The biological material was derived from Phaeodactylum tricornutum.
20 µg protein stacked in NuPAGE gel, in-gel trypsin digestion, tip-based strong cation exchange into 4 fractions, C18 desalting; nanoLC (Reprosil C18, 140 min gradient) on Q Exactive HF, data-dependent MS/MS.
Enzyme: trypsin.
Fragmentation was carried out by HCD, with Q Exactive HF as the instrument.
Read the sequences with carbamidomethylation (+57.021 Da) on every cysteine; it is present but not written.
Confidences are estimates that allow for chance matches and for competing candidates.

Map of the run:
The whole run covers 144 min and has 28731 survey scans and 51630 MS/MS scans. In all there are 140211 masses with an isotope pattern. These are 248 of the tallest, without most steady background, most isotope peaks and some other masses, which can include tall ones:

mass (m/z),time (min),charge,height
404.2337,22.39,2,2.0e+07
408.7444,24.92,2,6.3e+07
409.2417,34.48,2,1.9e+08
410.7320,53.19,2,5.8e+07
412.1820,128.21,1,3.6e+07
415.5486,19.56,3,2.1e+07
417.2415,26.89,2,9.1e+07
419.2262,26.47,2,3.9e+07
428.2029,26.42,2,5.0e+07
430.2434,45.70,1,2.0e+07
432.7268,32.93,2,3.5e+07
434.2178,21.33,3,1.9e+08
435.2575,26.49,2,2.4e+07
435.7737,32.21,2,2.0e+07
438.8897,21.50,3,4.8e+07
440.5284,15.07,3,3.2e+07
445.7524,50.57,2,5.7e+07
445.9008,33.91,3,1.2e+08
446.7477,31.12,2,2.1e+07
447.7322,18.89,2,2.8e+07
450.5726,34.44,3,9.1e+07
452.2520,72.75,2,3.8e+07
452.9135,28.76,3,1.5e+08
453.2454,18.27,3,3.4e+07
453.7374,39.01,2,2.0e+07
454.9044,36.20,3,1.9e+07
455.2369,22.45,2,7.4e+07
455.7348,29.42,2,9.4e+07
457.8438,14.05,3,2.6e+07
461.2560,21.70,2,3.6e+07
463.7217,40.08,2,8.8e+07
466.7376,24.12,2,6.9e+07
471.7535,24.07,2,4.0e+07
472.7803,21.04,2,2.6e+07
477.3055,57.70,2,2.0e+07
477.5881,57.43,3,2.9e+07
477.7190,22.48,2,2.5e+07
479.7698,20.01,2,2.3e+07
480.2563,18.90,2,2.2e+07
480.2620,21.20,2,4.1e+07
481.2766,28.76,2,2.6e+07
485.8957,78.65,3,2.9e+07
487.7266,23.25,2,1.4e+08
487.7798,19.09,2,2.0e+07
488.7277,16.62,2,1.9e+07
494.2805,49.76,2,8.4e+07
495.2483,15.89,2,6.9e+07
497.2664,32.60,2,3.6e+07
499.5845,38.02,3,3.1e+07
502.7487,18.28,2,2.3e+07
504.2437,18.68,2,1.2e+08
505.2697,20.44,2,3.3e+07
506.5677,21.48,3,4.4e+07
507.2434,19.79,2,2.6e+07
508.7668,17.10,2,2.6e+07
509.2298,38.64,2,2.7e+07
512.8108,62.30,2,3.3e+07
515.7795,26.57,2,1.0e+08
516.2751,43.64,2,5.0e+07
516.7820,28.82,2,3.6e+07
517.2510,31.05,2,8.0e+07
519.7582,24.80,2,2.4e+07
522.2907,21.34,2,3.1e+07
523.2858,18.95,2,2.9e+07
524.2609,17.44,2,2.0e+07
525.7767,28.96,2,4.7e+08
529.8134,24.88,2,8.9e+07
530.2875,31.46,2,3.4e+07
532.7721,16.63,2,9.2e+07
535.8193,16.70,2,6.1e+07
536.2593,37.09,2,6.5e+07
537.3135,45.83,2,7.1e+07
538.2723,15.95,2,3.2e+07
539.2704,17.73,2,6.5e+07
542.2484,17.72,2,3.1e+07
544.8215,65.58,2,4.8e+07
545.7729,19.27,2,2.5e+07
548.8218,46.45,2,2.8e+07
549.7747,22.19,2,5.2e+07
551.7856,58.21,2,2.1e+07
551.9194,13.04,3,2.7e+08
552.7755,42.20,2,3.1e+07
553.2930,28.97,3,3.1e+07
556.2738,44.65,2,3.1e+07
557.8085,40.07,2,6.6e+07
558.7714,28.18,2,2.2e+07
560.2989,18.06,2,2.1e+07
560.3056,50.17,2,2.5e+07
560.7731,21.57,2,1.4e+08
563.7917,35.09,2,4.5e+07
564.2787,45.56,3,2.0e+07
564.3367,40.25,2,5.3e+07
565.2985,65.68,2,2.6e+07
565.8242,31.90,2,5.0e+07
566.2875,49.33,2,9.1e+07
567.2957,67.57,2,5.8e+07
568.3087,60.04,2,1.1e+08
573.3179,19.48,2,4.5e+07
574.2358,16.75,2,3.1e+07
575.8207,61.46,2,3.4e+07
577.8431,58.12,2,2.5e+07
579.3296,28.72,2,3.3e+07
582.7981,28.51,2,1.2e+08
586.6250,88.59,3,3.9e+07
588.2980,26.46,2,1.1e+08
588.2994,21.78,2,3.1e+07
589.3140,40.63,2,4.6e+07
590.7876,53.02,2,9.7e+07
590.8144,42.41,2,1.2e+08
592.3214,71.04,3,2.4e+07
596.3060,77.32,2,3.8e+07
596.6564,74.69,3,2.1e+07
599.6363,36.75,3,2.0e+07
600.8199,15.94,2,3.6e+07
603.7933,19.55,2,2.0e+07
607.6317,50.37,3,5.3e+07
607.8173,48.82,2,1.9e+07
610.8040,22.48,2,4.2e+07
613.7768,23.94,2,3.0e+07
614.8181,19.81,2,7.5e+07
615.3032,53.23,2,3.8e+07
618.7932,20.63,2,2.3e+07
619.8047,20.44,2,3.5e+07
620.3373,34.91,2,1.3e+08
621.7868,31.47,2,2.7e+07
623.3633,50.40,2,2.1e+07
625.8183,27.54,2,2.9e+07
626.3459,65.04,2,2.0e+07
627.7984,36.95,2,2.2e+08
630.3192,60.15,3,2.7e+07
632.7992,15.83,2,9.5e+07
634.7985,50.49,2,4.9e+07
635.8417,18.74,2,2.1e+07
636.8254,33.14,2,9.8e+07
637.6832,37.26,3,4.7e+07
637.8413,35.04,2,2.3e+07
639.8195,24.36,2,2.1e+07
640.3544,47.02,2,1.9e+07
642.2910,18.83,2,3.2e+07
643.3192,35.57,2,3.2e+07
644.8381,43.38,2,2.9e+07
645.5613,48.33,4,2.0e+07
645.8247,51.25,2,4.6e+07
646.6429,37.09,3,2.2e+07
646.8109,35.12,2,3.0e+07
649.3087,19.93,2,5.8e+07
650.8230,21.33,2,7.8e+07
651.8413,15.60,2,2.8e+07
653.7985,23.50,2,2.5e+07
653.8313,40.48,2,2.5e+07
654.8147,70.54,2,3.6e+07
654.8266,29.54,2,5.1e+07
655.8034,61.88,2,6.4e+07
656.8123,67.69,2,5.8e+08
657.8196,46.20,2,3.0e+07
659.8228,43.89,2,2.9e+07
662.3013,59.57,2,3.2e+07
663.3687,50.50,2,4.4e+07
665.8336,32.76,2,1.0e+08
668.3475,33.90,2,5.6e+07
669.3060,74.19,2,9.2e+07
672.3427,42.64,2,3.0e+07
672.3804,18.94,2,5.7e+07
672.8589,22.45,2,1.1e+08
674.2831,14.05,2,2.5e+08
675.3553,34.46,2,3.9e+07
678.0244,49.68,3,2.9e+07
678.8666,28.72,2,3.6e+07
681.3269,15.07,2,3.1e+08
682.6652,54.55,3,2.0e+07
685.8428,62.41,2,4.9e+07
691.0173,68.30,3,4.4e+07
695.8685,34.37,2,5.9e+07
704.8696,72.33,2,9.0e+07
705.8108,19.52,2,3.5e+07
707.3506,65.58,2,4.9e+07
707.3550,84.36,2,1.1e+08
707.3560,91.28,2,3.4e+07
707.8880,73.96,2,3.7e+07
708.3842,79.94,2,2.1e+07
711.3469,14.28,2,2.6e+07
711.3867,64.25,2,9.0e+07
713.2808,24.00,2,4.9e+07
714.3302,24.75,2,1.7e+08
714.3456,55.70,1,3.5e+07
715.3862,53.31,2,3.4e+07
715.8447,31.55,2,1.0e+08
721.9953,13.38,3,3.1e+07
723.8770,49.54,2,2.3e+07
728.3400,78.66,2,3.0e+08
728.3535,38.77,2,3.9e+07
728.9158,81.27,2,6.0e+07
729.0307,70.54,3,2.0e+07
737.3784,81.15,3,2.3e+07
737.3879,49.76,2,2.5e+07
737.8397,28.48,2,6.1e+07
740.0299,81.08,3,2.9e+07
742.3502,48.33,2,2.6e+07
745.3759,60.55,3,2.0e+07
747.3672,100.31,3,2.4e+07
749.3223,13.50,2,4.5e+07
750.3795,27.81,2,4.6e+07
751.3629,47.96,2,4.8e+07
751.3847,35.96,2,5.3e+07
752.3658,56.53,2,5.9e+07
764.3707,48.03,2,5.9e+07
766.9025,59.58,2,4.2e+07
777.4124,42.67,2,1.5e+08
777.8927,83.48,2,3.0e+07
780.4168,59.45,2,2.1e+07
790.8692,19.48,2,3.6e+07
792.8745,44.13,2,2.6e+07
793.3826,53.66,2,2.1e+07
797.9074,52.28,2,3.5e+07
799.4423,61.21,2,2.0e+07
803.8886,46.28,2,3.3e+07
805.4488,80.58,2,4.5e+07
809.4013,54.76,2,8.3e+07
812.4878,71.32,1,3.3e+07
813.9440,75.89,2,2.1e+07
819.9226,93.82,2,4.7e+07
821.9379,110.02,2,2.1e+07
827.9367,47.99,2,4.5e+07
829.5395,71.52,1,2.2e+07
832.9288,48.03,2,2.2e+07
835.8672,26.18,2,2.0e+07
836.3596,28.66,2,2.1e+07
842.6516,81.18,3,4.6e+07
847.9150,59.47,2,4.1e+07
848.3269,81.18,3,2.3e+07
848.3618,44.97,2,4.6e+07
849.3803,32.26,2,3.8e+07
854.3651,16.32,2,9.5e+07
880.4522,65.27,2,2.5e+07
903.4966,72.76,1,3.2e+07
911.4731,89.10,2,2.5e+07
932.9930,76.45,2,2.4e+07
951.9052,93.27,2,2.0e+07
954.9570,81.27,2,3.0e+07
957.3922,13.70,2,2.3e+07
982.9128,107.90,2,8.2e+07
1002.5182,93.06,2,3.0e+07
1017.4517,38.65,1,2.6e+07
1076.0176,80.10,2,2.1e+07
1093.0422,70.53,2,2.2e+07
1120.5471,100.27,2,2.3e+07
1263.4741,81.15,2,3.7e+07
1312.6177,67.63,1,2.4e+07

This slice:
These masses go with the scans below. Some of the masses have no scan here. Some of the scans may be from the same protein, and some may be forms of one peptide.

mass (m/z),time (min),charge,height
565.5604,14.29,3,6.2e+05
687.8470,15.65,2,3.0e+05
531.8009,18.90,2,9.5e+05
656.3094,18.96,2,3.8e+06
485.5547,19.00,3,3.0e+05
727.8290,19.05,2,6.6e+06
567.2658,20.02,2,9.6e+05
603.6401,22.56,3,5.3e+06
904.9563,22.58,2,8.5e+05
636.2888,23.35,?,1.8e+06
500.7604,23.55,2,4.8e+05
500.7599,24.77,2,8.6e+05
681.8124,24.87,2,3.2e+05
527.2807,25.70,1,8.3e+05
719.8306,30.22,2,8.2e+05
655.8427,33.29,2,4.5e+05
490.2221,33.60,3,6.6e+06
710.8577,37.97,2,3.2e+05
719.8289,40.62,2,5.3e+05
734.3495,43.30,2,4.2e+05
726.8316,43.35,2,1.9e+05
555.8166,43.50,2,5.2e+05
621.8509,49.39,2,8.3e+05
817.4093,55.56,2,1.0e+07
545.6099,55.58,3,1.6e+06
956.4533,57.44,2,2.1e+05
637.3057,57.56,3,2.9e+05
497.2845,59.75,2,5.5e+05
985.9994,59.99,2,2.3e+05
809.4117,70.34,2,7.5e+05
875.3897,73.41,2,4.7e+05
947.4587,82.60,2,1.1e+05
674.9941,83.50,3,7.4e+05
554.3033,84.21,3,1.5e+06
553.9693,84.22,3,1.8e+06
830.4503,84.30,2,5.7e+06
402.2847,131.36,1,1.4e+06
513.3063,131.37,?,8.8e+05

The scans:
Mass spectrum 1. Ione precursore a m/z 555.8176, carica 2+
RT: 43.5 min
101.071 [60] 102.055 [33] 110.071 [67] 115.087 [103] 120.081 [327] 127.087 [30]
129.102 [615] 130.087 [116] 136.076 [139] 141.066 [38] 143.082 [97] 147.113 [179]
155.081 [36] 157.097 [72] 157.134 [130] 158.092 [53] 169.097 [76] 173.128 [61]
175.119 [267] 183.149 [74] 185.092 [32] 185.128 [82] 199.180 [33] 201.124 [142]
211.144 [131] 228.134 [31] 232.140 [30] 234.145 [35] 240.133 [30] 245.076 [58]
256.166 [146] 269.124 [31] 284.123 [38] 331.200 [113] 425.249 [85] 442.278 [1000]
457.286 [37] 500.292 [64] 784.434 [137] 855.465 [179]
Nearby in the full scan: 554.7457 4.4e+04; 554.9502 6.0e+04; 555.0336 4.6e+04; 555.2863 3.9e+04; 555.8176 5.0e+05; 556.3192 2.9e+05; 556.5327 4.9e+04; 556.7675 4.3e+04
Interpretation: AALANLDPAVR (confident, 99%)
Ions assigned:
a(2) 115.087
b(2) 143.082
internal AL-CO 157.134
y(1)-NH3 158.092
internal PA 169.097
y(1) 175.119
internal AL 185.128
internal NL 228.134
b(3) 256.166
internal DPA 284.123
y(4)-NH3 425.249
y(4) 442.278
y(7) 784.434
y(8) 855.465

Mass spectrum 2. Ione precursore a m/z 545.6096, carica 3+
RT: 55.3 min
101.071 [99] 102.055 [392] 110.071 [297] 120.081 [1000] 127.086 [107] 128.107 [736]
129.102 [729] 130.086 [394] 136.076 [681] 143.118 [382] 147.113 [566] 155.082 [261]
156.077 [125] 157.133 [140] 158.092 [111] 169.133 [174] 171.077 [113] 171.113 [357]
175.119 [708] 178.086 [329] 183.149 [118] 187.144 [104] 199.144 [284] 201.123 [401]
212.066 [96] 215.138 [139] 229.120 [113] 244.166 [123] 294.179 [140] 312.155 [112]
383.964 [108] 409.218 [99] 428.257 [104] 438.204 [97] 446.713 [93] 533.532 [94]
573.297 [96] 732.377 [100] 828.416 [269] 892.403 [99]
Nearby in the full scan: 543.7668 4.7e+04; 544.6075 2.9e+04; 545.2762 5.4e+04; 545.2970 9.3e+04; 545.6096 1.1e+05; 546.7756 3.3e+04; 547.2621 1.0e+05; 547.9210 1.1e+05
Interpretation: AVLTDLEPGTM[Oxidation]DSIR as its M+1 isotope (doubtful, 30%)
Ions assigned:
imm. E 102.055
a(2) 143.118
y(1)-NH3 158.092
b(2) 171.113
y(1) 175.119
y(8)-NH3^2 438.204
y(8)^2 446.713
y(5)-CH4SO 573.297
y(8)-CH4SO 828.416
y(8) 892.403

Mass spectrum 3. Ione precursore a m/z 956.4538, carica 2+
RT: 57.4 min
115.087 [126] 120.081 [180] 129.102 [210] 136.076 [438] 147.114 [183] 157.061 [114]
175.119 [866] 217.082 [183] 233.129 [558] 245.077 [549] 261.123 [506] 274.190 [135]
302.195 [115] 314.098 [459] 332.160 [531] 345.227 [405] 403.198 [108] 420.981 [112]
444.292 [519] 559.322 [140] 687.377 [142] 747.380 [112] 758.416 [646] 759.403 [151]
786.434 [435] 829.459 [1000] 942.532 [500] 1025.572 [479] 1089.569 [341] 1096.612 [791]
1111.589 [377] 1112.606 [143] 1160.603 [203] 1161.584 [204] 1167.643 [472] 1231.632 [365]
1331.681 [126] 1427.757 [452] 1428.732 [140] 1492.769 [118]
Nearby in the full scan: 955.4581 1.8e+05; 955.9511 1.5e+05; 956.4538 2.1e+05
Interpretation: DESSPYAAM[Oxidation]LAAQDVAVR as its M+2 isotope (confident, 99%)
Ions assigned:
imm. Y 136.076
y(1) 175.119
a(2) 217.082
internal PY-CO 233.129
b(2) 245.077
internal PY 261.123
y(2) 274.190
b(3)-H2O 314.098
internal PYA 332.160
y(3) 345.227
internal PYAA 403.198
y(4) 444.292
y(5) 559.322
y(6) 687.377
y(7) 758.416
y(8) 829.459
y(9) 942.532
y(10)-CH4SO 1025.572
y(10) 1089.569
y(11)-CH4SO 1096.612
y(11) 1160.603
y(12)-CH4SO 1167.643
y(12) 1231.632
y(14)-CH4SO 1427.757

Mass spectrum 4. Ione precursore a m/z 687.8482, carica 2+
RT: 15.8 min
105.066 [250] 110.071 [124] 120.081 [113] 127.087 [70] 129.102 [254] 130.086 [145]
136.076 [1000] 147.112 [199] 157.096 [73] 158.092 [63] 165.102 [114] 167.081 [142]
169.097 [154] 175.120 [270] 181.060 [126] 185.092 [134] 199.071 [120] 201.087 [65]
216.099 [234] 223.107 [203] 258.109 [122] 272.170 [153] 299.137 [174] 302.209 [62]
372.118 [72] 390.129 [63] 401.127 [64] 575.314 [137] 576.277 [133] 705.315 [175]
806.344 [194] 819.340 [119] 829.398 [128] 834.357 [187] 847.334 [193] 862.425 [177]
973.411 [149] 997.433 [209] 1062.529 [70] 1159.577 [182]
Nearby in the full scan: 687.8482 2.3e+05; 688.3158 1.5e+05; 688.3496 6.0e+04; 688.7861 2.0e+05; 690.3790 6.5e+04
Interpretation: SQPSLSAETQAQK (fairly confident, 90%)
Ions assigned:
y(1)-H2O 129.102
y(1)-NH3 130.086
y(1) 147.112
b(2)-NH3 199.071
b(2) 216.099
y(5) 575.314
y(8) 862.425
y(10) 1062.529
y(11) 1159.577

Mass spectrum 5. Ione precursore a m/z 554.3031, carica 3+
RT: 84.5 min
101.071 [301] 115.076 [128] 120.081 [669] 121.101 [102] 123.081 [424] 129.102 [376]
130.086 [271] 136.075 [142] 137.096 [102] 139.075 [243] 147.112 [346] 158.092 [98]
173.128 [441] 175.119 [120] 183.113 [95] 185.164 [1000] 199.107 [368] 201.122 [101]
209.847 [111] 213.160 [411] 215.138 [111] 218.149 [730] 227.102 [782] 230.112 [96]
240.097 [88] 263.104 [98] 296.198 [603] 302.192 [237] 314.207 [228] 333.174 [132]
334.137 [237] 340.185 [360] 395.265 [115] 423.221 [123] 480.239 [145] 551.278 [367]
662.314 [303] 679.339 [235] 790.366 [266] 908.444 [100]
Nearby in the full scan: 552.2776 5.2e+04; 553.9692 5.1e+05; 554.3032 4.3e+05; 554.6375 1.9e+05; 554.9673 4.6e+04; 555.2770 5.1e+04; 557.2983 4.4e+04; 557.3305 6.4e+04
Interpretation: VLTVPELTQQAFDAK as its M+1 isotope (confident, 99%)
Ions assigned:
imm. Q 101.071
imm. F 120.081
y(1)-H2O 129.102
y(1)-NH3 130.086
y(1) 147.112
a(2) 185.164
internal PE-CO 199.107
y(2)-NH3 201.122
b(2) 213.160
internal LT 215.138
y(2) 218.149
internal PE 227.102
internal TQ 230.112
internal FD 263.104
b(3)-H2O 296.198
b(3) 314.207
y(3) 333.174
internal AFD 334.137
internal PEL 340.185
b(4)-H2O 395.265
y(4) 480.239
y(5) 551.278
y(6)-NH3 662.314
y(6) 679.339
y(7)-NH3 790.366
y(8) 908.444

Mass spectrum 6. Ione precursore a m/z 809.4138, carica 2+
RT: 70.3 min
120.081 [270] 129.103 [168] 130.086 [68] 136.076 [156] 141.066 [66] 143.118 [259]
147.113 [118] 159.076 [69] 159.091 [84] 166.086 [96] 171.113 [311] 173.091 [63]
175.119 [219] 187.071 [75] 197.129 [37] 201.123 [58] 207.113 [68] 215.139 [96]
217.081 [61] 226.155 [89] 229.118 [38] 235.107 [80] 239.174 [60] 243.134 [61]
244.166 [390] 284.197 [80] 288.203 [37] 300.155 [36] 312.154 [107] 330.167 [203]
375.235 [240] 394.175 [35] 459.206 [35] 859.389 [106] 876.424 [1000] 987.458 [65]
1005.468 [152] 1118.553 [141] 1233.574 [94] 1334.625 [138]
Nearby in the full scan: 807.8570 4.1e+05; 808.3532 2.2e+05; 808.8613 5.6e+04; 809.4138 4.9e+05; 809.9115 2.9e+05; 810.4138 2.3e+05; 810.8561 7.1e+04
Interpretation: AVLTDLEPGTMDSIR (confident, 99%)
Ions assigned:
internal GT-H2O 141.066
a(2) 143.118
internal GT 159.076
b(2) 171.113
y(1) 175.119
internal LT-H2O 197.129
internal SI 201.123
internal LT 215.139
internal TD 217.081
internal DL 229.118
internal LE 243.134
b(3) 284.197
y(2) 288.203
internal LTD-H2O 312.154
internal LTD 330.167
y(3) 375.235
internal TDLE 459.206
y(8) 876.424
y(9)-H2O 987.458
y(9) 1005.468
y(10) 1118.553
y(11) 1233.574
y(12) 1334.625

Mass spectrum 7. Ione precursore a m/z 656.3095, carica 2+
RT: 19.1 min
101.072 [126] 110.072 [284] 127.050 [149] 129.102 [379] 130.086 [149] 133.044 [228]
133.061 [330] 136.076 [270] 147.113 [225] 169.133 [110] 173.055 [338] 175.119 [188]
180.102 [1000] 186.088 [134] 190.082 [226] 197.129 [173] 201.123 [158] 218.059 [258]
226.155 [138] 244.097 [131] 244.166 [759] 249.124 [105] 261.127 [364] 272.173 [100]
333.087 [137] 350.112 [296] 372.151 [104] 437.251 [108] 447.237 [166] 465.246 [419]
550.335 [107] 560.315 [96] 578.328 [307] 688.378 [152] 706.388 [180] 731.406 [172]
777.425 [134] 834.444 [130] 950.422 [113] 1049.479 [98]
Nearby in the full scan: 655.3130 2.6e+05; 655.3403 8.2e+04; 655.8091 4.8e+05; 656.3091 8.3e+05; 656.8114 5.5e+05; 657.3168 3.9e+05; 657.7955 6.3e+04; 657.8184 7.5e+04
Interpretation: EVVHIQAGQCGN (confident, 99%)
Ions assigned:
imm. Q 101.072
imm. H 110.072
imm. C(cam) 133.044
y(1) 133.061
y(2)-NH3 173.055
y(2) 190.082
a(2) 201.123
y(3)-NH3 333.087
y(3) 350.112
a(4) 437.251
b(4)-H2O 447.237
b(4) 465.246
a(5) 550.335
b(5)-H2O 560.315
b(5) 578.328
b(6)-H2O 688.378
b(6) 706.388
b(7) 777.425
b(8) 834.444

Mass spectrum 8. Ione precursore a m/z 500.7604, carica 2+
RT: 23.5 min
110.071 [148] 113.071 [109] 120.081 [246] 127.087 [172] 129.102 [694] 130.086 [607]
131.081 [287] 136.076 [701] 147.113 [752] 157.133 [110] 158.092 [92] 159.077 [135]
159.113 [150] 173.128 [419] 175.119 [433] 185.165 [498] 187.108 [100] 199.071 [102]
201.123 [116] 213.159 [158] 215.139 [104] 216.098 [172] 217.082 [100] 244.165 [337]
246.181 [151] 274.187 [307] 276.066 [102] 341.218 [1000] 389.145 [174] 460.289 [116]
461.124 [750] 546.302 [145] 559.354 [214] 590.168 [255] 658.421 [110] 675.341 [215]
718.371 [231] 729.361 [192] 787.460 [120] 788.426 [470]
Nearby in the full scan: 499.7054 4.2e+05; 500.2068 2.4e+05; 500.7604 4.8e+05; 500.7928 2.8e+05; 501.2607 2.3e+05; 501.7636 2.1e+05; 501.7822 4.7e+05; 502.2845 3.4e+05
Interpretation: ASICDIPPK (confident, 99%)
Ions assigned:
y(1)-H2O 129.102
y(1)-NH3 130.086
a(2) 131.081
y(1) 147.113
b(2) 159.077
y(2) 244.165
y(3) 341.218
internal ICD 389.145
y(6) 729.361

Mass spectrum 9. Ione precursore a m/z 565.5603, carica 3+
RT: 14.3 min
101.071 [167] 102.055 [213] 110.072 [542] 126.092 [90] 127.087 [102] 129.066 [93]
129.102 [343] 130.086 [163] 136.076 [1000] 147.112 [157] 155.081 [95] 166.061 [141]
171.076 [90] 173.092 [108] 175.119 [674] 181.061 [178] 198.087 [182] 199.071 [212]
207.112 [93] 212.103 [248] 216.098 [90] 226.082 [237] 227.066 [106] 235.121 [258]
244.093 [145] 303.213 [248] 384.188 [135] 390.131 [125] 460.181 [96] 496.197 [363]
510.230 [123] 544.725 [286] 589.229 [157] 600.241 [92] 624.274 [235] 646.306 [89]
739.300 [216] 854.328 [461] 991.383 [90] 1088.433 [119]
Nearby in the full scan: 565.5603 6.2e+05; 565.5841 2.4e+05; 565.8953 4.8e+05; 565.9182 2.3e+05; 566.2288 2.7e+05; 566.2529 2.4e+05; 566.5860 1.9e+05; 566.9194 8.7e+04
Interpretation: QDYAEPHDDNGYDR (confident, 99%)
Ions assigned:
a(1) 101.071
imm. E 102.055
imm. H 110.072
imm. Y 136.076
y(1) 175.119
a(2) 216.098
b(2)-H2O 226.082
b(2)-NH3 227.066
internal PH 235.121
b(2) 244.093
b(3)-NH3 390.131
b(4)-H2O 460.181
y(8)^2 496.197
y(4) 510.230
y(9)^2 544.725
b(5)-H2O 589.229
y(10)-H2O^2 600.241
y(5) 624.274
y(6) 739.300
y(7) 854.328
y(8) 991.383
y(9) 1088.433

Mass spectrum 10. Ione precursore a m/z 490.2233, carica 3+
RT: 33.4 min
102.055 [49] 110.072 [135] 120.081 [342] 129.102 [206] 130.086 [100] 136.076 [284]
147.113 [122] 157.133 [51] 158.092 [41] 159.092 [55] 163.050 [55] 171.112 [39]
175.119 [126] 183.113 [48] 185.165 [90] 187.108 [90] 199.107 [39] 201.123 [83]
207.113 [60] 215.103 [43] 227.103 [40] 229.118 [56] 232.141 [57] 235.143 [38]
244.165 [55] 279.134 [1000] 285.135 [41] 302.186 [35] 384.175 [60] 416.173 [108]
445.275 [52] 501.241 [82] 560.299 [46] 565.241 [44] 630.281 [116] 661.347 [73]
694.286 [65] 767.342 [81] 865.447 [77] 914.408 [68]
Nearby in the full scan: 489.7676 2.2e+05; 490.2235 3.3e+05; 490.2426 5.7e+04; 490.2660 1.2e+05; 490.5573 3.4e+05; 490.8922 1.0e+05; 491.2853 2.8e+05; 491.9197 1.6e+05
Interpretation: IDVYFHEGM[Oxidation]EGR (confident, 99%)
Ions assigned:
imm. E 102.055
imm. H 110.072
imm. F 120.081
imm. Y 136.076
y(1)-NH3 158.092
y(1) 175.119
a(2) 201.123
b(2) 229.118
y(2) 232.141
y(7)-CH4SO^2 384.175
y(7)^2 416.173
y(5)-CH4SO 501.241
y(5) 565.241
y(6)-CH4SO 630.281
y(6) 694.286
y(7)-CH4SO 767.342
y(8)-CH4SO 914.408

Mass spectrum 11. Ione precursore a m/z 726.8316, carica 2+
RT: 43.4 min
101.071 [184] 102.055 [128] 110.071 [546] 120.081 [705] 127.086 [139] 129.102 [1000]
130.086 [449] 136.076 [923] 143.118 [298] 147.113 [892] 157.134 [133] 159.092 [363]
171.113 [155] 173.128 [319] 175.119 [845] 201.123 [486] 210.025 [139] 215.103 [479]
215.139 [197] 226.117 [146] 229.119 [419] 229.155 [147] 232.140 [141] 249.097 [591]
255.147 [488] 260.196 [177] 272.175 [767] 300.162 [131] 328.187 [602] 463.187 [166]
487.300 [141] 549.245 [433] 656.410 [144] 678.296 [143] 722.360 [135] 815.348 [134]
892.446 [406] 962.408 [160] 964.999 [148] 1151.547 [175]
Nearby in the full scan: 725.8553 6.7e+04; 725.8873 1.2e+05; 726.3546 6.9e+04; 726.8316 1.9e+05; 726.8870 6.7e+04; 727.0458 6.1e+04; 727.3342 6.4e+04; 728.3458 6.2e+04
Relative to scan 10, the neutral mass is about 16.00 Da lighter. The peaks in common include that scan's b(2), y(1) and y(2). Shifted by that mass: scan 10's y(5) to 549.245.
Interpretation: IDVYFHEGMEGR (confident, 99%)
Ions assigned:
imm. E 102.055
imm. H 110.071
imm. F 120.081
imm. Y 136.076
y(1) 175.119
a(2) 201.123
b(2) 229.119
y(2) 232.140
b(3) 328.187
y(5) 549.245
y(7) 815.348
y(8) 962.408

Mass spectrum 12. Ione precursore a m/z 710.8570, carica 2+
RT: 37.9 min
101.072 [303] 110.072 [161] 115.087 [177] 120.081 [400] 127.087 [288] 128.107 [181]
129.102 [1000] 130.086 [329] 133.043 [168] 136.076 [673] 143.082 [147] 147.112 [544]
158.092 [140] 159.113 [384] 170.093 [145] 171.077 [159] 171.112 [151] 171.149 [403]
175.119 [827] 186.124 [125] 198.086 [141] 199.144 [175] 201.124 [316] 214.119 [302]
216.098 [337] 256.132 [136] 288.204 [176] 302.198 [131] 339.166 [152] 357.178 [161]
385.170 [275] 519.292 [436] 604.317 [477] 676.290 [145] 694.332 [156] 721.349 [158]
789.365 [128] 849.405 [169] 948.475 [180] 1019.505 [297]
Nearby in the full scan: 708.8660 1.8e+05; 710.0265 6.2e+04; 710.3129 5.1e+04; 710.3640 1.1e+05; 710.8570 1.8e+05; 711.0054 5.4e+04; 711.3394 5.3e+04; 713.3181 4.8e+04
Interpretation: QSSVAVQSDWSVK (confident, 99%)
Ions assigned:
a(1) 101.072
y(1)-H2O 129.102
y(1)-NH3 130.086
y(1) 147.112
b(2)-H2O 198.086
b(2) 216.098
b(4)-NH3 385.170
y(4) 519.292
y(6) 721.349
y(7) 849.405
y(8) 948.475
y(9) 1019.505

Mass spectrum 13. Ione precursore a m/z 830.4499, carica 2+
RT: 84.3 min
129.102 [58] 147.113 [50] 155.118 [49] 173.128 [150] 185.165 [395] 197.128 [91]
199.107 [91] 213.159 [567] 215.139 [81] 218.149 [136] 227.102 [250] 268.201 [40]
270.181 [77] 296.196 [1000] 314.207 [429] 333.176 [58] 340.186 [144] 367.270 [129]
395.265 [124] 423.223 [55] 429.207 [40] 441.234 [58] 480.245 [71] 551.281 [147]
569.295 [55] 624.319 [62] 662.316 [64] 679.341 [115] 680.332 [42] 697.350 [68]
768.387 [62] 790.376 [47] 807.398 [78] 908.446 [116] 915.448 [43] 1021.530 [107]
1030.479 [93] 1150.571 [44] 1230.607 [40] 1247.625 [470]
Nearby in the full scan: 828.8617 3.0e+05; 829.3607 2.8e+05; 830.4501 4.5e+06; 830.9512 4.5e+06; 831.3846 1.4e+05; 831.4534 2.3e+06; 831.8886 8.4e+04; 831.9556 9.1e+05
Interpretation: VLTVPELTQQAFDAK (confident, 99%)
Ions assigned:
y(1)-H2O 129.102
y(1) 147.113
a(2) 185.165
internal VP 197.128
internal PE-CO 199.107
b(2) 213.159
internal LT 215.139
y(2) 218.149
internal PE 227.102
b(3)-H2O 296.196
b(3) 314.207
y(3) 333.176
internal PEL 340.186
b(4)-H2O 395.265
internal TQQA 429.207
internal PELT 441.234
y(4) 480.245
y(5) 551.281
internal PELTQ 569.295
y(11)^2 624.319
y(6)-NH3 662.316
y(6) 679.341
internal PELTQQ 697.350
y(7)-NH3 790.376
y(7) 807.398
y(8) 908.446
y(9) 1021.530
y(10) 1150.571
y(11)-NH3 1230.607
y(11) 1247.625

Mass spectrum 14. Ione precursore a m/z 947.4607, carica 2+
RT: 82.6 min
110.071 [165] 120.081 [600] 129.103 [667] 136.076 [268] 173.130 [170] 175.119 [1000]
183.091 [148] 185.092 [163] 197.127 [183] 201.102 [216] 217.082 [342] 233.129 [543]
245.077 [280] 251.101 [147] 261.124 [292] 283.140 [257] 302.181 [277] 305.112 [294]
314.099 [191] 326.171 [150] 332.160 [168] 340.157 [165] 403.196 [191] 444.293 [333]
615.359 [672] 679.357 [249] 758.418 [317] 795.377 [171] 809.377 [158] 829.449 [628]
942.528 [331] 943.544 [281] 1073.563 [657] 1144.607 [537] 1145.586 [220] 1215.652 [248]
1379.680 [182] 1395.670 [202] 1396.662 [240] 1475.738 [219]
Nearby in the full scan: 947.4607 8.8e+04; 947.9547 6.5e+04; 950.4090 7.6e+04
Interpretation: DESSPYAAMLAAQDVAVR (fairly confident, 90%)
Ions assigned:
imm. Y 136.076
y(1) 175.119
internal SP 185.092
a(2) 217.082
internal PY-CO 233.129
b(2) 245.077
internal PY 261.124
b(3)-H2O 314.099
internal PYA 332.160
internal PYAA 403.196
y(4) 444.293
y(7) 758.418
y(8) 829.449
y(9) 942.528
y(10) 1073.563
y(11) 1144.607
y(12) 1215.652

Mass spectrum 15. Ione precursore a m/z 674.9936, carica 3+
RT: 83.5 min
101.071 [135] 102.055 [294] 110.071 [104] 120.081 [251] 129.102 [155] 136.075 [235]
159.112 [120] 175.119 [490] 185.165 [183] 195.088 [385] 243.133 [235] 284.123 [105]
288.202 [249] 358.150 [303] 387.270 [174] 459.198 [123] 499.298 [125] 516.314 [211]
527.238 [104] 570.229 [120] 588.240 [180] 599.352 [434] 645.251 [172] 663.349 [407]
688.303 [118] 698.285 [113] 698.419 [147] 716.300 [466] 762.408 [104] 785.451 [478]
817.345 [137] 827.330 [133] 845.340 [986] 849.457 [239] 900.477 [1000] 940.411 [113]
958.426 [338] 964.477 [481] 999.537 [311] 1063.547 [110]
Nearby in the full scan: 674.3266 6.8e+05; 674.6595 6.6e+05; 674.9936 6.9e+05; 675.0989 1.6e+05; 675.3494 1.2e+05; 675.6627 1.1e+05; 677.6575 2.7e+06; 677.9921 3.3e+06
Interpretation: GHYTEGAELVDSVM[Oxidation]EVIR as its M+2 isotope (confident, 99%)
Ions assigned:
imm. E 102.055
imm. H 110.071
imm. Y 136.075
y(1) 175.119
b(2) 195.088
internal EL 243.133
y(2) 288.202
b(3) 358.150
y(3) 387.270
b(4) 459.198
y(4) 516.314
b(5)-H2O 570.229
b(5) 588.240
y(5)-CH4SO 599.352
y(5) 663.349
a(7) 688.303
b(7)-H2O 698.285
y(6)-CH4SO 698.419
b(7) 716.300
y(7)-CH4SO 785.451
a(8) 817.345
b(8)-H2O 827.330
b(8) 845.340
y(7) 849.457
y(8)-CH4SO 900.477
b(9)-H2O 940.411
b(9) 958.426
y(8) 964.477
y(9) 1063.547

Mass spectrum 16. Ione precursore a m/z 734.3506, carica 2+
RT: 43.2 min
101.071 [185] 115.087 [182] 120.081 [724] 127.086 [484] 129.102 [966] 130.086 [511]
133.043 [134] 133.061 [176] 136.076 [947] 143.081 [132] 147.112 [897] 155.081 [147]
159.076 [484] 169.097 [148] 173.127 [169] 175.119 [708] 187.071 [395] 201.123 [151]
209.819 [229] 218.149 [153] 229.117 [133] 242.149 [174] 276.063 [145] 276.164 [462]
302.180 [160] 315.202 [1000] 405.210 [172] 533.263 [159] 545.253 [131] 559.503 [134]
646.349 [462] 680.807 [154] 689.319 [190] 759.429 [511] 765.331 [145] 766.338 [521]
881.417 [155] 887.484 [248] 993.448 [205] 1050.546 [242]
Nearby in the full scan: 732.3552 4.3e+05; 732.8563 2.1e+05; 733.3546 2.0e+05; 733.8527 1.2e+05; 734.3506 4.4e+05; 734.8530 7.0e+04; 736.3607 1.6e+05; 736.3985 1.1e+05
Interpretation: AADCYQILQETR (confident, 99%)
Ions assigned:
imm. Q 101.071
a(2) 115.087
imm. C(cam) 133.043
imm. Y 136.076
b(2) 143.081
y(1) 175.119
y(2) 276.164
y(3) 405.210
y(4) 533.263
y(5) 646.349
y(6) 759.429
y(7) 887.484
y(8) 1050.546

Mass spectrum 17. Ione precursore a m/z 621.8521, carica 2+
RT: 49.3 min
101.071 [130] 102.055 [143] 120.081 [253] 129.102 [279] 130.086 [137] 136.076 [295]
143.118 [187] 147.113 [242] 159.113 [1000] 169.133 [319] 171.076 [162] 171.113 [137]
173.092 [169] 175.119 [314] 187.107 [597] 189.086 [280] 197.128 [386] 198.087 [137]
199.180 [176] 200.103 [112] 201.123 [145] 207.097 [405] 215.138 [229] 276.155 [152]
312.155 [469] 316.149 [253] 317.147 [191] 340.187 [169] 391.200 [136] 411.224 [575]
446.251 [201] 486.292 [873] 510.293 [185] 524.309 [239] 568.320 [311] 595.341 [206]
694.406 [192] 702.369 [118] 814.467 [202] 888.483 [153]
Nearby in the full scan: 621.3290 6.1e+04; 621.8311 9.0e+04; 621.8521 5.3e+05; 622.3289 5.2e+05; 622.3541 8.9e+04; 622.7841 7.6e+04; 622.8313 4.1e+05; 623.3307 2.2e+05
Interpretation: SVELGATVPLEK (confident, 99%)
Ions assigned:
imm. E 102.055
y(1)-H2O 129.102
y(1)-NH3 130.086
y(1) 147.113
a(2) 159.113
b(2) 187.107
y(2) 276.155
b(3) 316.149
internal PLE 340.187
b(4)-H2O 411.224
y(4) 486.292
y(8) 814.467

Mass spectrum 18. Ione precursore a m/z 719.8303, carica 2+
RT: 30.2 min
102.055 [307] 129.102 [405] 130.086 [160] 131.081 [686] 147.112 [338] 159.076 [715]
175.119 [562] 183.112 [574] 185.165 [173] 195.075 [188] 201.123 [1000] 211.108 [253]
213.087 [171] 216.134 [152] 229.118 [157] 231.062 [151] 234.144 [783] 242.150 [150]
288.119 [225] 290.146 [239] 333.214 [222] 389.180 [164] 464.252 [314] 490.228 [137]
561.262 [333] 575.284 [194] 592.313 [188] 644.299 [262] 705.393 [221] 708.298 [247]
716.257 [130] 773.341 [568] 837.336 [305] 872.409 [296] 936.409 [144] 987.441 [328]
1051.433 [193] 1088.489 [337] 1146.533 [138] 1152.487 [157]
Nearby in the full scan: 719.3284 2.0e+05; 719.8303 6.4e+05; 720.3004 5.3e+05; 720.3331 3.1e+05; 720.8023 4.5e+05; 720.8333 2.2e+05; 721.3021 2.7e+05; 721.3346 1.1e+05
Interpretation: EVDDQM[Oxidation]LQMVSK (confident, 99%)
Ions assigned:
a(1) 102.055
y(1)-H2O 129.102
y(1)-NH3 130.086
y(1) 147.112
a(2) 201.123
b(2)-H2O 211.108
y(2)-H2O 216.134
b(2) 229.118
y(2) 234.144
y(3) 333.214
y(4) 464.252
y(5)-NH3 575.284
y(5) 592.313
y(6) 705.393
b(6)-H2O 716.257
Probable second peptide in the scan: SAETDVEM[Oxidation]AAEDR, charge 2, m/z 720.30; its peaks: b(2) 159.076, y(1) 175.119, b(3) 288.119, y(2) 290.146, y(4) 490.228, y(5) 561.262, y(6) 708.298, y(7) 837.336, y(8) 936.409, y(9) 1051.433, y(10) 1152.487

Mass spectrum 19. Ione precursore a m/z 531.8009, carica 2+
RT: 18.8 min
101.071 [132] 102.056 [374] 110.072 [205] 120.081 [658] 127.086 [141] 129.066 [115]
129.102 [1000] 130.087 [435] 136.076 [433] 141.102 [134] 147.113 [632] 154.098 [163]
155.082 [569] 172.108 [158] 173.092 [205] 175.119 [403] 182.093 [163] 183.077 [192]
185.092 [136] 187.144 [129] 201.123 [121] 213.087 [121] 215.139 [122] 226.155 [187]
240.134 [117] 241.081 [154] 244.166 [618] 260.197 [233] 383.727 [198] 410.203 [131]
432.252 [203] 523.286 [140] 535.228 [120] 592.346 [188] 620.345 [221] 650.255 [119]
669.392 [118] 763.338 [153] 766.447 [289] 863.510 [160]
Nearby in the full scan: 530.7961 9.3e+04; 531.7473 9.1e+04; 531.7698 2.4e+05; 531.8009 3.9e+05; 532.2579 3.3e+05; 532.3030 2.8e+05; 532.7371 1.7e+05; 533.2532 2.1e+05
Interpretation: QAPPGASPLPK (confident, 99%)
Ions assigned:
a(1) 101.071
y(1)-H2O 129.102
y(1)-NH3 130.087
y(1) 147.113
a(2) 172.108
b(2)-H2O 182.093
b(2)-NH3 183.077
y(2)-H2O 226.155
y(2) 244.166
y(8)^2 383.727
internal PPGAS 410.203
y(9)^2 432.252
p-NH3^2 523.286
y(7) 669.392
y(8) 766.447

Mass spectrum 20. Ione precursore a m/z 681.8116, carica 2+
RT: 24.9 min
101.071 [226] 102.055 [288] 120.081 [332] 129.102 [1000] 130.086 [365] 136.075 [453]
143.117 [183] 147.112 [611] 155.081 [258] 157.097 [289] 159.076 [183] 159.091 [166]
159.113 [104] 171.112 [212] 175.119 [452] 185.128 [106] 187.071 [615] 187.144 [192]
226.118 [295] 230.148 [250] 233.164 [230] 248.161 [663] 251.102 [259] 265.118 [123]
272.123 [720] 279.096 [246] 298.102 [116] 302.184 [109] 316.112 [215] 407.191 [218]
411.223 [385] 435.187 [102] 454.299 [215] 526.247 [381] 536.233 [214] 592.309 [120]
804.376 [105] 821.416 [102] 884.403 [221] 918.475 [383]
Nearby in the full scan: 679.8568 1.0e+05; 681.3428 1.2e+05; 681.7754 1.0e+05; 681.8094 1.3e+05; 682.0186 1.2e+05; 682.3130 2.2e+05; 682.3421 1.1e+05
Interpretation: [Acetyl]-SGEEPTQTMGGVK (confident, 99%)
Ions assigned:
imm. Q 101.071
a(1) 102.055
y(1)-H2O 129.102
y(1)-NH3 130.086
y(1) 147.112
a(2) 159.076
b(2) 187.071
b(3)-H2O 298.102
b(3) 316.112
y(6) 592.309
y(8) 821.416
y(9) 918.475

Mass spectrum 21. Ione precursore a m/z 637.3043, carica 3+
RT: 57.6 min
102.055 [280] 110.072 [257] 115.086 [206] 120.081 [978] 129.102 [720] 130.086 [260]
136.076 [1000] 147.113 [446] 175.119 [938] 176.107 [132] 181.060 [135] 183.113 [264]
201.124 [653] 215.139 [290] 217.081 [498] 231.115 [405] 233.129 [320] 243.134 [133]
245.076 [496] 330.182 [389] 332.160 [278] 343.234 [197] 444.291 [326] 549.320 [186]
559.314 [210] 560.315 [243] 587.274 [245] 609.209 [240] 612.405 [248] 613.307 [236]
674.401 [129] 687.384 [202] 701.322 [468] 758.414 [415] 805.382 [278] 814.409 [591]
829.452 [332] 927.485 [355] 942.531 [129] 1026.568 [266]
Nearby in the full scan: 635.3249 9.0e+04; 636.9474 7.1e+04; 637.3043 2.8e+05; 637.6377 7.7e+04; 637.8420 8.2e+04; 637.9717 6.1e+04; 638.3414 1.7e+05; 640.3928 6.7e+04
Against scan 14, this peptide measures about 15.98 Da heavier. Shared peaks include that scan's b(2), y(1), y(4), y(7), y(8) and y(9).
Interpretation: DESSPYAAM[Oxidation]LAAQDVAVR (fairly confident, 90%)
Ions assigned:
imm. E 102.055
imm. Y 136.076
y(1) 175.119
a(2) 217.081
b(2) 245.076
internal PYA 332.160
y(4) 444.291
y(5) 559.314
y(6) 687.384
y(7) 758.414
y(8) 829.452
y(9) 942.531

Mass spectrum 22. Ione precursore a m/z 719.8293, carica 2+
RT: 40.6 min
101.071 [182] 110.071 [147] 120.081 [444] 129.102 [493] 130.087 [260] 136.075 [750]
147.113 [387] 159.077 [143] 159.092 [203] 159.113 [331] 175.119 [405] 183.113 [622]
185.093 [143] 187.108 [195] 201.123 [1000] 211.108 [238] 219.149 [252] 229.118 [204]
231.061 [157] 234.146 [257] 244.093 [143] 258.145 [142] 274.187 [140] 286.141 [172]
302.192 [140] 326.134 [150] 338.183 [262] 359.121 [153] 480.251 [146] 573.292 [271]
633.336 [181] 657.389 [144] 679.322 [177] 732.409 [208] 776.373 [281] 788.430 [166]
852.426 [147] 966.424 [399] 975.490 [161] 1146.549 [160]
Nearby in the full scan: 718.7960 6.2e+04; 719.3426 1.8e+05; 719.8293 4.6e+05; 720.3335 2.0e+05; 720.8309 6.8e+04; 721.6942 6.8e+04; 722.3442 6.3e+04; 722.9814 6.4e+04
The same precursor as scan 18, but 10 min later. A modification may sit on another residue here, which would move the fragments between the two sites. Recurring here: scan 18's b(2), y(1) and y(2).
Interpretation: EVDDQMLQM[Oxidation]VSK (leaning, 80%); EVDDQM[Oxidation]LQMVSK (doubtful, 10%)
These differ only in where the modification sits.
Ions assigned (best match):
imm. Q 101.071
y(1)-H2O 129.102
y(1)-NH3 130.087
y(1) 147.113
a(2) 201.123
b(2)-H2O 211.108
b(2) 229.118
y(2) 234.146
b(3)-H2O 326.134
internal DDQ 359.121
y(4) 480.251
y(6)-CH4SO 657.389
y(7)-CH4SO 788.430
y(7) 852.426
y(10)-CH4SO 1146.549

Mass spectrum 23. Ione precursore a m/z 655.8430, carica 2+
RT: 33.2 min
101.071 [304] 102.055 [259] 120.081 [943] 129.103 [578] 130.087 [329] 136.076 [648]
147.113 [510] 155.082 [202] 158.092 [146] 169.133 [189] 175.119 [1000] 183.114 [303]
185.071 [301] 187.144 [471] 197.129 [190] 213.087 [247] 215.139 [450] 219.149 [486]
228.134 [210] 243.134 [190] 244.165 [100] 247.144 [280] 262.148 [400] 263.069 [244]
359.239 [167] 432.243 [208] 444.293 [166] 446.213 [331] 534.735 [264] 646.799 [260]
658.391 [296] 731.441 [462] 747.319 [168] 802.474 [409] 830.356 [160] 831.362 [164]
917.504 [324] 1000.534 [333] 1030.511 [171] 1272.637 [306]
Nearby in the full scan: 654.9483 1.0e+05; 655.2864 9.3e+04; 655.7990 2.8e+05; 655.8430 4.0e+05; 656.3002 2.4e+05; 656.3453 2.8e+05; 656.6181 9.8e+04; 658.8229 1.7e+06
Interpretation: FVM[Oxidation]DAGTTVVVR (fairly confident, 90%)
Ions assigned:
imm. F 120.081
y(1)-NH3 158.092
y(1) 175.119
a(2) 219.149
b(2) 247.144
y(7) 731.441
y(8) 802.474
y(9) 917.504

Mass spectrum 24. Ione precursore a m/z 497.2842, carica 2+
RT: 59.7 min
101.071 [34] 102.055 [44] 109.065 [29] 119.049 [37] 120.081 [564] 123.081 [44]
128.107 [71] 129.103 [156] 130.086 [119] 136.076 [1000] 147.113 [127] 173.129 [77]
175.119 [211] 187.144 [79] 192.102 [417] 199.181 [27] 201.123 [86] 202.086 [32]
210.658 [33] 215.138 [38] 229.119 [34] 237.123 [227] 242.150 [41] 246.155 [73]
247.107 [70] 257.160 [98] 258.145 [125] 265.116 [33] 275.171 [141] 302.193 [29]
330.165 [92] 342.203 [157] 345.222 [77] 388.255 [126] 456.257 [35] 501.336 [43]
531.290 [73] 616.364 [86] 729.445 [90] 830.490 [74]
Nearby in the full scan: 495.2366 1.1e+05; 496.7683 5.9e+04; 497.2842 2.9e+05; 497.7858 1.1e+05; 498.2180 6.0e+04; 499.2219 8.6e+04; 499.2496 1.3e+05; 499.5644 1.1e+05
Interpretation: YTLDILQK (confident, 99%)
Ions assigned:
imm. Q 101.071
y(1)-H2O 129.103
y(1)-NH3 130.086
imm. Y 136.076
y(1) 147.113
internal TL-CO 187.144
internal LD-CO 201.123
internal TL 215.138
internal LD 229.119
a(2) 237.123
internal LQ 242.150
b(2)-H2O 247.107
y(2)-H2O 257.160
y(2)-NH3 258.145
b(2) 265.116
y(2) 275.171
internal TLD 330.165
internal LDI 342.203
y(3) 388.255
y(4) 501.336
y(5) 616.364
y(6) 729.445
y(7) 830.490

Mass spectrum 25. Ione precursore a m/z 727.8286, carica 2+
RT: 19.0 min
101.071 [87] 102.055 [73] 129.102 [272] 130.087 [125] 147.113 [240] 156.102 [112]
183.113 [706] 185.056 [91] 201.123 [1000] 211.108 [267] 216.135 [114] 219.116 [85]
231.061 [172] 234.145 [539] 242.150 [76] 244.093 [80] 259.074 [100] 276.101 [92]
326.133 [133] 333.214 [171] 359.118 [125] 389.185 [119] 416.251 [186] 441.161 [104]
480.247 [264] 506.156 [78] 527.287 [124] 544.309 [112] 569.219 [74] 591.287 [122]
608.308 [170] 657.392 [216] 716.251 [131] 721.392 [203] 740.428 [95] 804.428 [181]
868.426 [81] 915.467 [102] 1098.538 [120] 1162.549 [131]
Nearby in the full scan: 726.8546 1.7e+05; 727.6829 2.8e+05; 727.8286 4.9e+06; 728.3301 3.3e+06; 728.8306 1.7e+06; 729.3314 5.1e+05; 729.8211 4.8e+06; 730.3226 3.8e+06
Against scan 18, the neutral mass is about 16.00 Da heavier. The peaks in common include scan 18's y(1), y(2) and y(3). Shifted by that mass: that scan's y(4) to 480.247, y(5) to 608.308, y(6) to 721.392.
Interpretation: EVDDQM[Oxidation]LQM[Oxidation]VSK (confident, 99%)
Ions assigned:
imm. Q 101.071
a(1) 102.055
y(1)-H2O 129.102
y(1)-NH3 130.087
y(1) 147.113
a(2) 201.123
b(2)-H2O 211.108
y(2)-H2O 216.135
internal DD 231.061
y(2) 234.145
internal LQ 242.150
internal DQ 244.093
internal QM[Oxidation] 276.101
b(3)-H2O 326.133
y(3) 333.214
internal DDQ 359.118
internal QM[Oxidation]L 389.185
y(4)-CH4SO 416.251
b(4)-H2O 441.161
y(4) 480.247
internal DDQM[Oxidation] 506.156
y(5)-CH4SO 544.309
b(5)-H2O 569.219
y(5) 608.308
y(6)-CH4SO 657.392
b(6)-H2O 716.251
y(6) 721.392
y(7)-CH4SO 804.428
y(7) 868.426

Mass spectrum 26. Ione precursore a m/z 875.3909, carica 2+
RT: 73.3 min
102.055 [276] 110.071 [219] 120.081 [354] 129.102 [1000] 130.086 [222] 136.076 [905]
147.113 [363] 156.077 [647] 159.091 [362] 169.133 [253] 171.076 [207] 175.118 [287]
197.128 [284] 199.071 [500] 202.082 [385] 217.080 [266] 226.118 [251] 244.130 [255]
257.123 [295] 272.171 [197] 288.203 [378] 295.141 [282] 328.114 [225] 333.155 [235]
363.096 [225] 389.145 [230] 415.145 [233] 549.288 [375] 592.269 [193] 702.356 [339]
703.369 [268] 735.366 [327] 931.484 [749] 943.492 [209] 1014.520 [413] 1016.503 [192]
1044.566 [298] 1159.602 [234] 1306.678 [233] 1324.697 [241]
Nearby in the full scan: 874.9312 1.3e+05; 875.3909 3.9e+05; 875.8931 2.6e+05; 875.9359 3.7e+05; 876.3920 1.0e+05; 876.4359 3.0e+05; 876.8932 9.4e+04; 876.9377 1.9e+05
Interpretation: ESESCDVLQGFQLTH (fairly confident, 85%)
Ions assigned:
a(1) 102.055
imm. H 110.071
imm. F 120.081
y(1) 156.077
b(2)-H2O 199.071
b(2) 217.080
y(2) 257.123
b(3)-H2O 328.114
internal QGF 333.155
internal SCD 363.096
b(4)-H2O 415.145
y(6) 702.356
y(8) 943.492

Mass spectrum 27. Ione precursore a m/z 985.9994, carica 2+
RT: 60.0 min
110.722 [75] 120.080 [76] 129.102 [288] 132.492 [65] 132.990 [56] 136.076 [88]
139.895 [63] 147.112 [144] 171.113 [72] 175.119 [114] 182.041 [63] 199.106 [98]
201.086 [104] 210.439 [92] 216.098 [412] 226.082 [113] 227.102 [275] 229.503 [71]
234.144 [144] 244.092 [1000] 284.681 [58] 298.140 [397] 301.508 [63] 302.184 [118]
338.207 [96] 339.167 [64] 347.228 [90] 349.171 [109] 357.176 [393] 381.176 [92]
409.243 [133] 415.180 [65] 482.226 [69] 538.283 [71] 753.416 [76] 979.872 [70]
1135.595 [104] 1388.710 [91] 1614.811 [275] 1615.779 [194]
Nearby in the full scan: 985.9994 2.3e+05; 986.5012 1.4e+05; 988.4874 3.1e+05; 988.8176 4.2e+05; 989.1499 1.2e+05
Interpretation: NEIPEATTEPATLQELSK (fairly confident, 90%)
Ions assigned:
y(1)-H2O 129.102
y(1) 147.112
internal PE-CO 199.106
internal EA 201.086
a(2) 216.098
b(2)-H2O 226.082
internal PE 227.102
y(2) 234.144
b(2) 244.092
internal PEA 298.140
b(3)-H2O 339.167
y(3) 347.228
b(3) 357.176
y(15) 1614.811

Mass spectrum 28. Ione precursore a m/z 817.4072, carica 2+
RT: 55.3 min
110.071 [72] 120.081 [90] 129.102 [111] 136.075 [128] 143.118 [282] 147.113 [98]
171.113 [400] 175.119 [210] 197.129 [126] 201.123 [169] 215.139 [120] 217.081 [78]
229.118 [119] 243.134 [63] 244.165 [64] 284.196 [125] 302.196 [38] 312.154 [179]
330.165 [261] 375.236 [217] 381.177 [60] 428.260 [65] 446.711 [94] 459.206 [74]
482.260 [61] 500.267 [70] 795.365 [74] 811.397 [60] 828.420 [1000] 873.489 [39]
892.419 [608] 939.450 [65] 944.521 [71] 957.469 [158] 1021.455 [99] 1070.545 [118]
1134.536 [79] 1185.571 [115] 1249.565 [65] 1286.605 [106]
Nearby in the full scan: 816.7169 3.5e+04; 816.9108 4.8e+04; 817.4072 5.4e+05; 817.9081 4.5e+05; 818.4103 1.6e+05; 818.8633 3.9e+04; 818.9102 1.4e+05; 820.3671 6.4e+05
Compared with scan 6, the neutral mass is about 15.99 Da heavier. Recurring here: that scan's b(2), b(3), y(1) and y(3). Moved by the same mass: that scan's y(8) to 892.419, y(9) to 1021.455, y(10) to 1134.536, y(11) to 1249.565.
Interpretation: AVLTDLEPGTM[Oxidation]DSIR (confident, 99%)
Ions assigned:
a(2) 143.118
b(2) 171.113
y(1) 175.119
b(3) 284.196
internal LTD-H2O 312.154
internal LTD 330.165
y(3) 375.236
y(8)^2 446.711
internal TDLE 459.206
b(5)-H2O 482.260
b(5) 500.267
y(7) 795.365
y(8)-CH4SO 828.420
y(8) 892.419
y(9) 1021.455
y(10)-CH4SO 1070.545
y(10) 1134.536
y(11)-CH4SO 1185.571
y(11) 1249.565

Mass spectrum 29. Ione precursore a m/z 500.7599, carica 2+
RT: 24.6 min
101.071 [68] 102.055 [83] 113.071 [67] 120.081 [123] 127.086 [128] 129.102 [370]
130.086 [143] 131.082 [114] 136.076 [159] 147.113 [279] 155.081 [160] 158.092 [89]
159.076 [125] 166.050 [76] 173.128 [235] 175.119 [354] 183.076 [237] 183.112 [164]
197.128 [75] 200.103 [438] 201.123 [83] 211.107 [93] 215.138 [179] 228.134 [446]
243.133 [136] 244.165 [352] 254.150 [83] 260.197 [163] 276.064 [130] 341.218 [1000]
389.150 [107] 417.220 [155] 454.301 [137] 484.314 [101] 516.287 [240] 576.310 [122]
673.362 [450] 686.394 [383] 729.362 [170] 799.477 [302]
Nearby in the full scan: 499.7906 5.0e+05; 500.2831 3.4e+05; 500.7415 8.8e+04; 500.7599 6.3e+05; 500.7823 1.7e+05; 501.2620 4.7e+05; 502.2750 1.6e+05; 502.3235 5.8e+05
The same precursor as scan 8. The peaks in common include that scan's b(2), y(1), y(2), y(3) and y(6).
Interpretation: ASICDIPPK (confident, 99%)
Ions assigned:
y(1)-H2O 129.102
y(1)-NH3 130.086
a(2) 131.082
y(1) 147.113
b(2) 159.076
y(2) 244.165
b(3)-H2O 254.150
y(3) 341.218
internal ICD 389.150
y(4) 454.301
y(6) 729.362

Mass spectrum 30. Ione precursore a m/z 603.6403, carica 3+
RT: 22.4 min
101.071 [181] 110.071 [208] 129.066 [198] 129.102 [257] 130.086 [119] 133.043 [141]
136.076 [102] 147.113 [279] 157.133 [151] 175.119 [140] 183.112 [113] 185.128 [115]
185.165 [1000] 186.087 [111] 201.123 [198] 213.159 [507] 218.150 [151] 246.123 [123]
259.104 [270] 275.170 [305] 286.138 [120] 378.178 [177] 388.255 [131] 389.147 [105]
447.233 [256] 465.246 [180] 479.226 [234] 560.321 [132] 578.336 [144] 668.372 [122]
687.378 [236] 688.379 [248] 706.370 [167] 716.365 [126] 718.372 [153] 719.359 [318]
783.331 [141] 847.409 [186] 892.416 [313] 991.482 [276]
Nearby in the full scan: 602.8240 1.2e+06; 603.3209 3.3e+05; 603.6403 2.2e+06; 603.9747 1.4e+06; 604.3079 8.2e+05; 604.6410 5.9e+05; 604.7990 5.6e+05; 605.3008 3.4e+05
Compared with scan 7, this peptide measures about 497.29 Da heavier. Shared peaks include scan 7's b(4) and b(5). Moved by the same mass: scan 7's y(2) to 687.378 (y(7) here), y(3) to 847.409 (y(8) here).
Interpretation: EVVHIQAGQCGNQIGAK (confident, 99%)
Ions assigned:
imm. Q 101.071
imm. H 110.071
y(1)-H2O 129.102
y(1)-NH3 130.086
imm. C(cam) 133.043
y(1) 147.113
a(2) 201.123
y(2) 218.150
y(3) 275.170
y(4) 388.255
b(4)-H2O 447.233
b(4) 465.246
b(5)-H2O 560.321
b(5) 578.336
y(7) 687.378
b(6)-H2O 688.379
y(8) 847.409
Probable second peptide in the scan: VIVGEVQTCAK, charge 2, m/z 602.32; its peaks: b(2) 213.159, y(3) 378.178, y(4) 479.226, y(8) 892.416, y(9) 991.482

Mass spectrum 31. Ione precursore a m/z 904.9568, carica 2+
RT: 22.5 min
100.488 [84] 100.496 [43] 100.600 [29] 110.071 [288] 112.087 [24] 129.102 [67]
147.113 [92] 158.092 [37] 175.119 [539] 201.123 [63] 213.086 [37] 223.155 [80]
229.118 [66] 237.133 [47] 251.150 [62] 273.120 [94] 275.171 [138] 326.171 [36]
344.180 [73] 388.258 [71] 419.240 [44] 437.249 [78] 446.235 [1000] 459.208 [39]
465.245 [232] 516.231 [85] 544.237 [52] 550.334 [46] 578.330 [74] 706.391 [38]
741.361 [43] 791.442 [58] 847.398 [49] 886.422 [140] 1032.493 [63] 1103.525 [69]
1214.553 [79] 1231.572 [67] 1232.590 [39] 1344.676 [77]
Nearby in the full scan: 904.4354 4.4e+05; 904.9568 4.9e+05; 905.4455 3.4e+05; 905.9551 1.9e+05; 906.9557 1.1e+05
Same neutral mass as scan 30, at another charge and at about the same time. Recurring here: that scan's b(4), b(5), y(1), y(3), y(4) and y(8).
Interpretation: EVVHIQAGQCGNQIGAK (confident, 99%)
Ions assigned:
imm. H 110.071
y(1)-H2O 129.102
y(1) 147.113
a(2) 201.123
b(2) 229.118
y(3) 275.171
y(4) 388.258
a(4) 437.249
b(4) 465.245
a(5) 550.334
b(5) 578.330
b(6) 706.391
y(14)^2 741.361
y(8) 847.398
y(10) 1032.493
y(11) 1103.525
y(12)-NH3 1214.553
y(12) 1231.572
y(13) 1344.676

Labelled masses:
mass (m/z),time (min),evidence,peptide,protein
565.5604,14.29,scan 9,QDYAEPHDDNGYDR,Uncharacterized protein (B7FYJ4)
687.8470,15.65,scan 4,SQPSLSAETQAQK,Gamma-soluble NSF attachment protein (A0A8J9TLP1)
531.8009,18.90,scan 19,QAPPGASPLPK,Uncharacterized protein (B7FYJ4)
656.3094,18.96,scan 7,EVVHIQAGQCGN,Tubulin beta chain (B5Y3W7)
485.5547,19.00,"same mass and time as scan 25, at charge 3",EVDDQM[Oxidation]LQM[Oxidation]VSK,Tubulin beta chain (B5Y3W7)
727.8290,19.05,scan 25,EVDDQM[Oxidation]LQM[Oxidation]VSK,Tubulin beta chain (B5Y3W7)
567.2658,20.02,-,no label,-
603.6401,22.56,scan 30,EVVHIQAGQCGNQIGAK,Tubulin beta chain (B5Y3W7)
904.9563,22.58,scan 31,EVVHIQAGQCGNQIGAK,Tubulin beta chain (B5Y3W7)
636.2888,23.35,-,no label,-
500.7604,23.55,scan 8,ASICDIPPK,Tubulin beta chain (B5Y3W7)
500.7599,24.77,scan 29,ASICDIPPK,Tubulin beta chain (B5Y3W7)
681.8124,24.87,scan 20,[Acetyl]-SGEEPTQTMGGVK,40S ribosomal protein S14 (B7FXK9)
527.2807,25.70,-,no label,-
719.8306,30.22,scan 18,EVDDQM[Oxidation]LQMVSK,Tubulin beta chain (B5Y3W7)
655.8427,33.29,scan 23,FVM[Oxidation]DAGTTVVVR,Eukaryotic translation initiation factor 3 subunit D (A0A8J9S1W0)
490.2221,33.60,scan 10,IDVYFHEGM[Oxidation]EGR,Tubulin beta chain (B5Y3W7)
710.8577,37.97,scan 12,QSSVAVQSDWSVK,Eukaryotic translation initiation factor 3 subunit D (A0A8J9S1W0)
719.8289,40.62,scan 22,EVDDQMLQM[Oxidation]VSK (site uncertain),Tubulin beta chain (B5Y3W7)
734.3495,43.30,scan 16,AADCYQILQETR,Gamma-soluble NSF attachment protein (A0A8J9TLP1)
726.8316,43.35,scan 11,IDVYFHEGMEGR,Tubulin beta chain (B5Y3W7)
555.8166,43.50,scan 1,AALANLDPAVR,Gamma-soluble NSF attachment protein (A0A8J9TLP1)
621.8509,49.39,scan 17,SVELGATVPLEK,CRAL-TRIO domain-containing protein (A0A8J9SWZ4)
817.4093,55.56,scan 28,AVLTDLEPGTM[Oxidation]DSIR,Tubulin beta chain (B5Y3W7)
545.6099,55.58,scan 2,AVLTDLEPGTM[Oxidation]DSIR as its M+1 isotope (only a guess),"Tubulin beta chain (B5Y3W7), if the peptide is right"
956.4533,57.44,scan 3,DESSPYAAM[Oxidation]LAAQDVAVR as its M+2 isotope,40S ribosomal protein S14 (B7FXK9)
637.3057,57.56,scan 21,DESSPYAAM[Oxidation]LAAQDVAVR,40S ribosomal protein S14 (B7FXK9)
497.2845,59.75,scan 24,YTLDILQK,CRAL-TRIO domain-containing protein (A0A8J9SWZ4)
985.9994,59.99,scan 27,NEIPEATTEPATLQELSK,Gamma-soluble NSF attachment protein (A0A8J9TLP1)
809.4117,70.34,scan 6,AVLTDLEPGTMDSIR,Tubulin beta chain (B5Y3W7)
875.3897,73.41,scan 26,ESESCDVLQGFQLTH,Tubulin beta chain (B5Y3W7)
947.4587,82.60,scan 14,DESSPYAAMLAAQDVAVR,40S ribosomal protein S14 (B7FXK9)
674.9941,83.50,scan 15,GHYTEGAELVDSVM[Oxidation]EVIR as its M+2 isotope,Tubulin beta chain (B5Y3W7)
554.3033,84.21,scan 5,VLTVPELTQQAFDAK as its M+1 isotope,Tubulin beta chain (B5Y3W7)
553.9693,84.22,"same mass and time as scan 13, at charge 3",VLTVPELTQQAFDAK,Tubulin beta chain (B5Y3W7)
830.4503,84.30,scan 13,VLTVPELTQQAFDAK,Tubulin beta chain (B5Y3W7)
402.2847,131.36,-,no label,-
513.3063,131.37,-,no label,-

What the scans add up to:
- Scans 1, 4, 16 and 27: 4 peptides of Gamma-soluble NSF attachment protein (PTTT1_LOCUS22374, A0A8J9TLP1). These scans cover residues 73-85, 120-131, 400-410 and 454-471 of its 532 residues.
- Scans 3, 14, 20 and 21: 2 peptides of 40S ribosomal protein S14 (PHATRDRAFT_50886, B7FXK9). These scans cover residues 2-14 and 61-78 of its 145 residues.
- Scans 5, 6, 7, 8, 10, 11, 13, 15, 18, 22, 25, 26, 28, 29, 30 and 31: 9 peptides of Tubulin beta chain (PHATR_21122, B5Y3W7). These scans cover residues 3-19, 47-58, 63-77, 104-121, 123-137, 283-297, 325-336 and 351-359 of its 447 residues. Scan 2 may belong here too.
- Scans 9 and 19: 2 peptides of Uncharacterized protein (PHATRDRAFT_45689, B7FYJ4). These scans cover residues 298-308 and 460-473 of its 686 residues.
- Scans 12 and 23: 2 peptides of Eukaryotic translation initiation factor 3 subunit D (PTTT1_LOCUS9640, A0A8J9S1W0). These scans cover residues 1-13 and 209-220 of its 377 residues.
- Scans 17 and 24: 2 peptides of CRAL-TRIO domain-containing protein (PTTT1_LOCUS50672, A0A8J9SWZ4). These scans cover residues 96-107 and 130-137 of its 225 residues.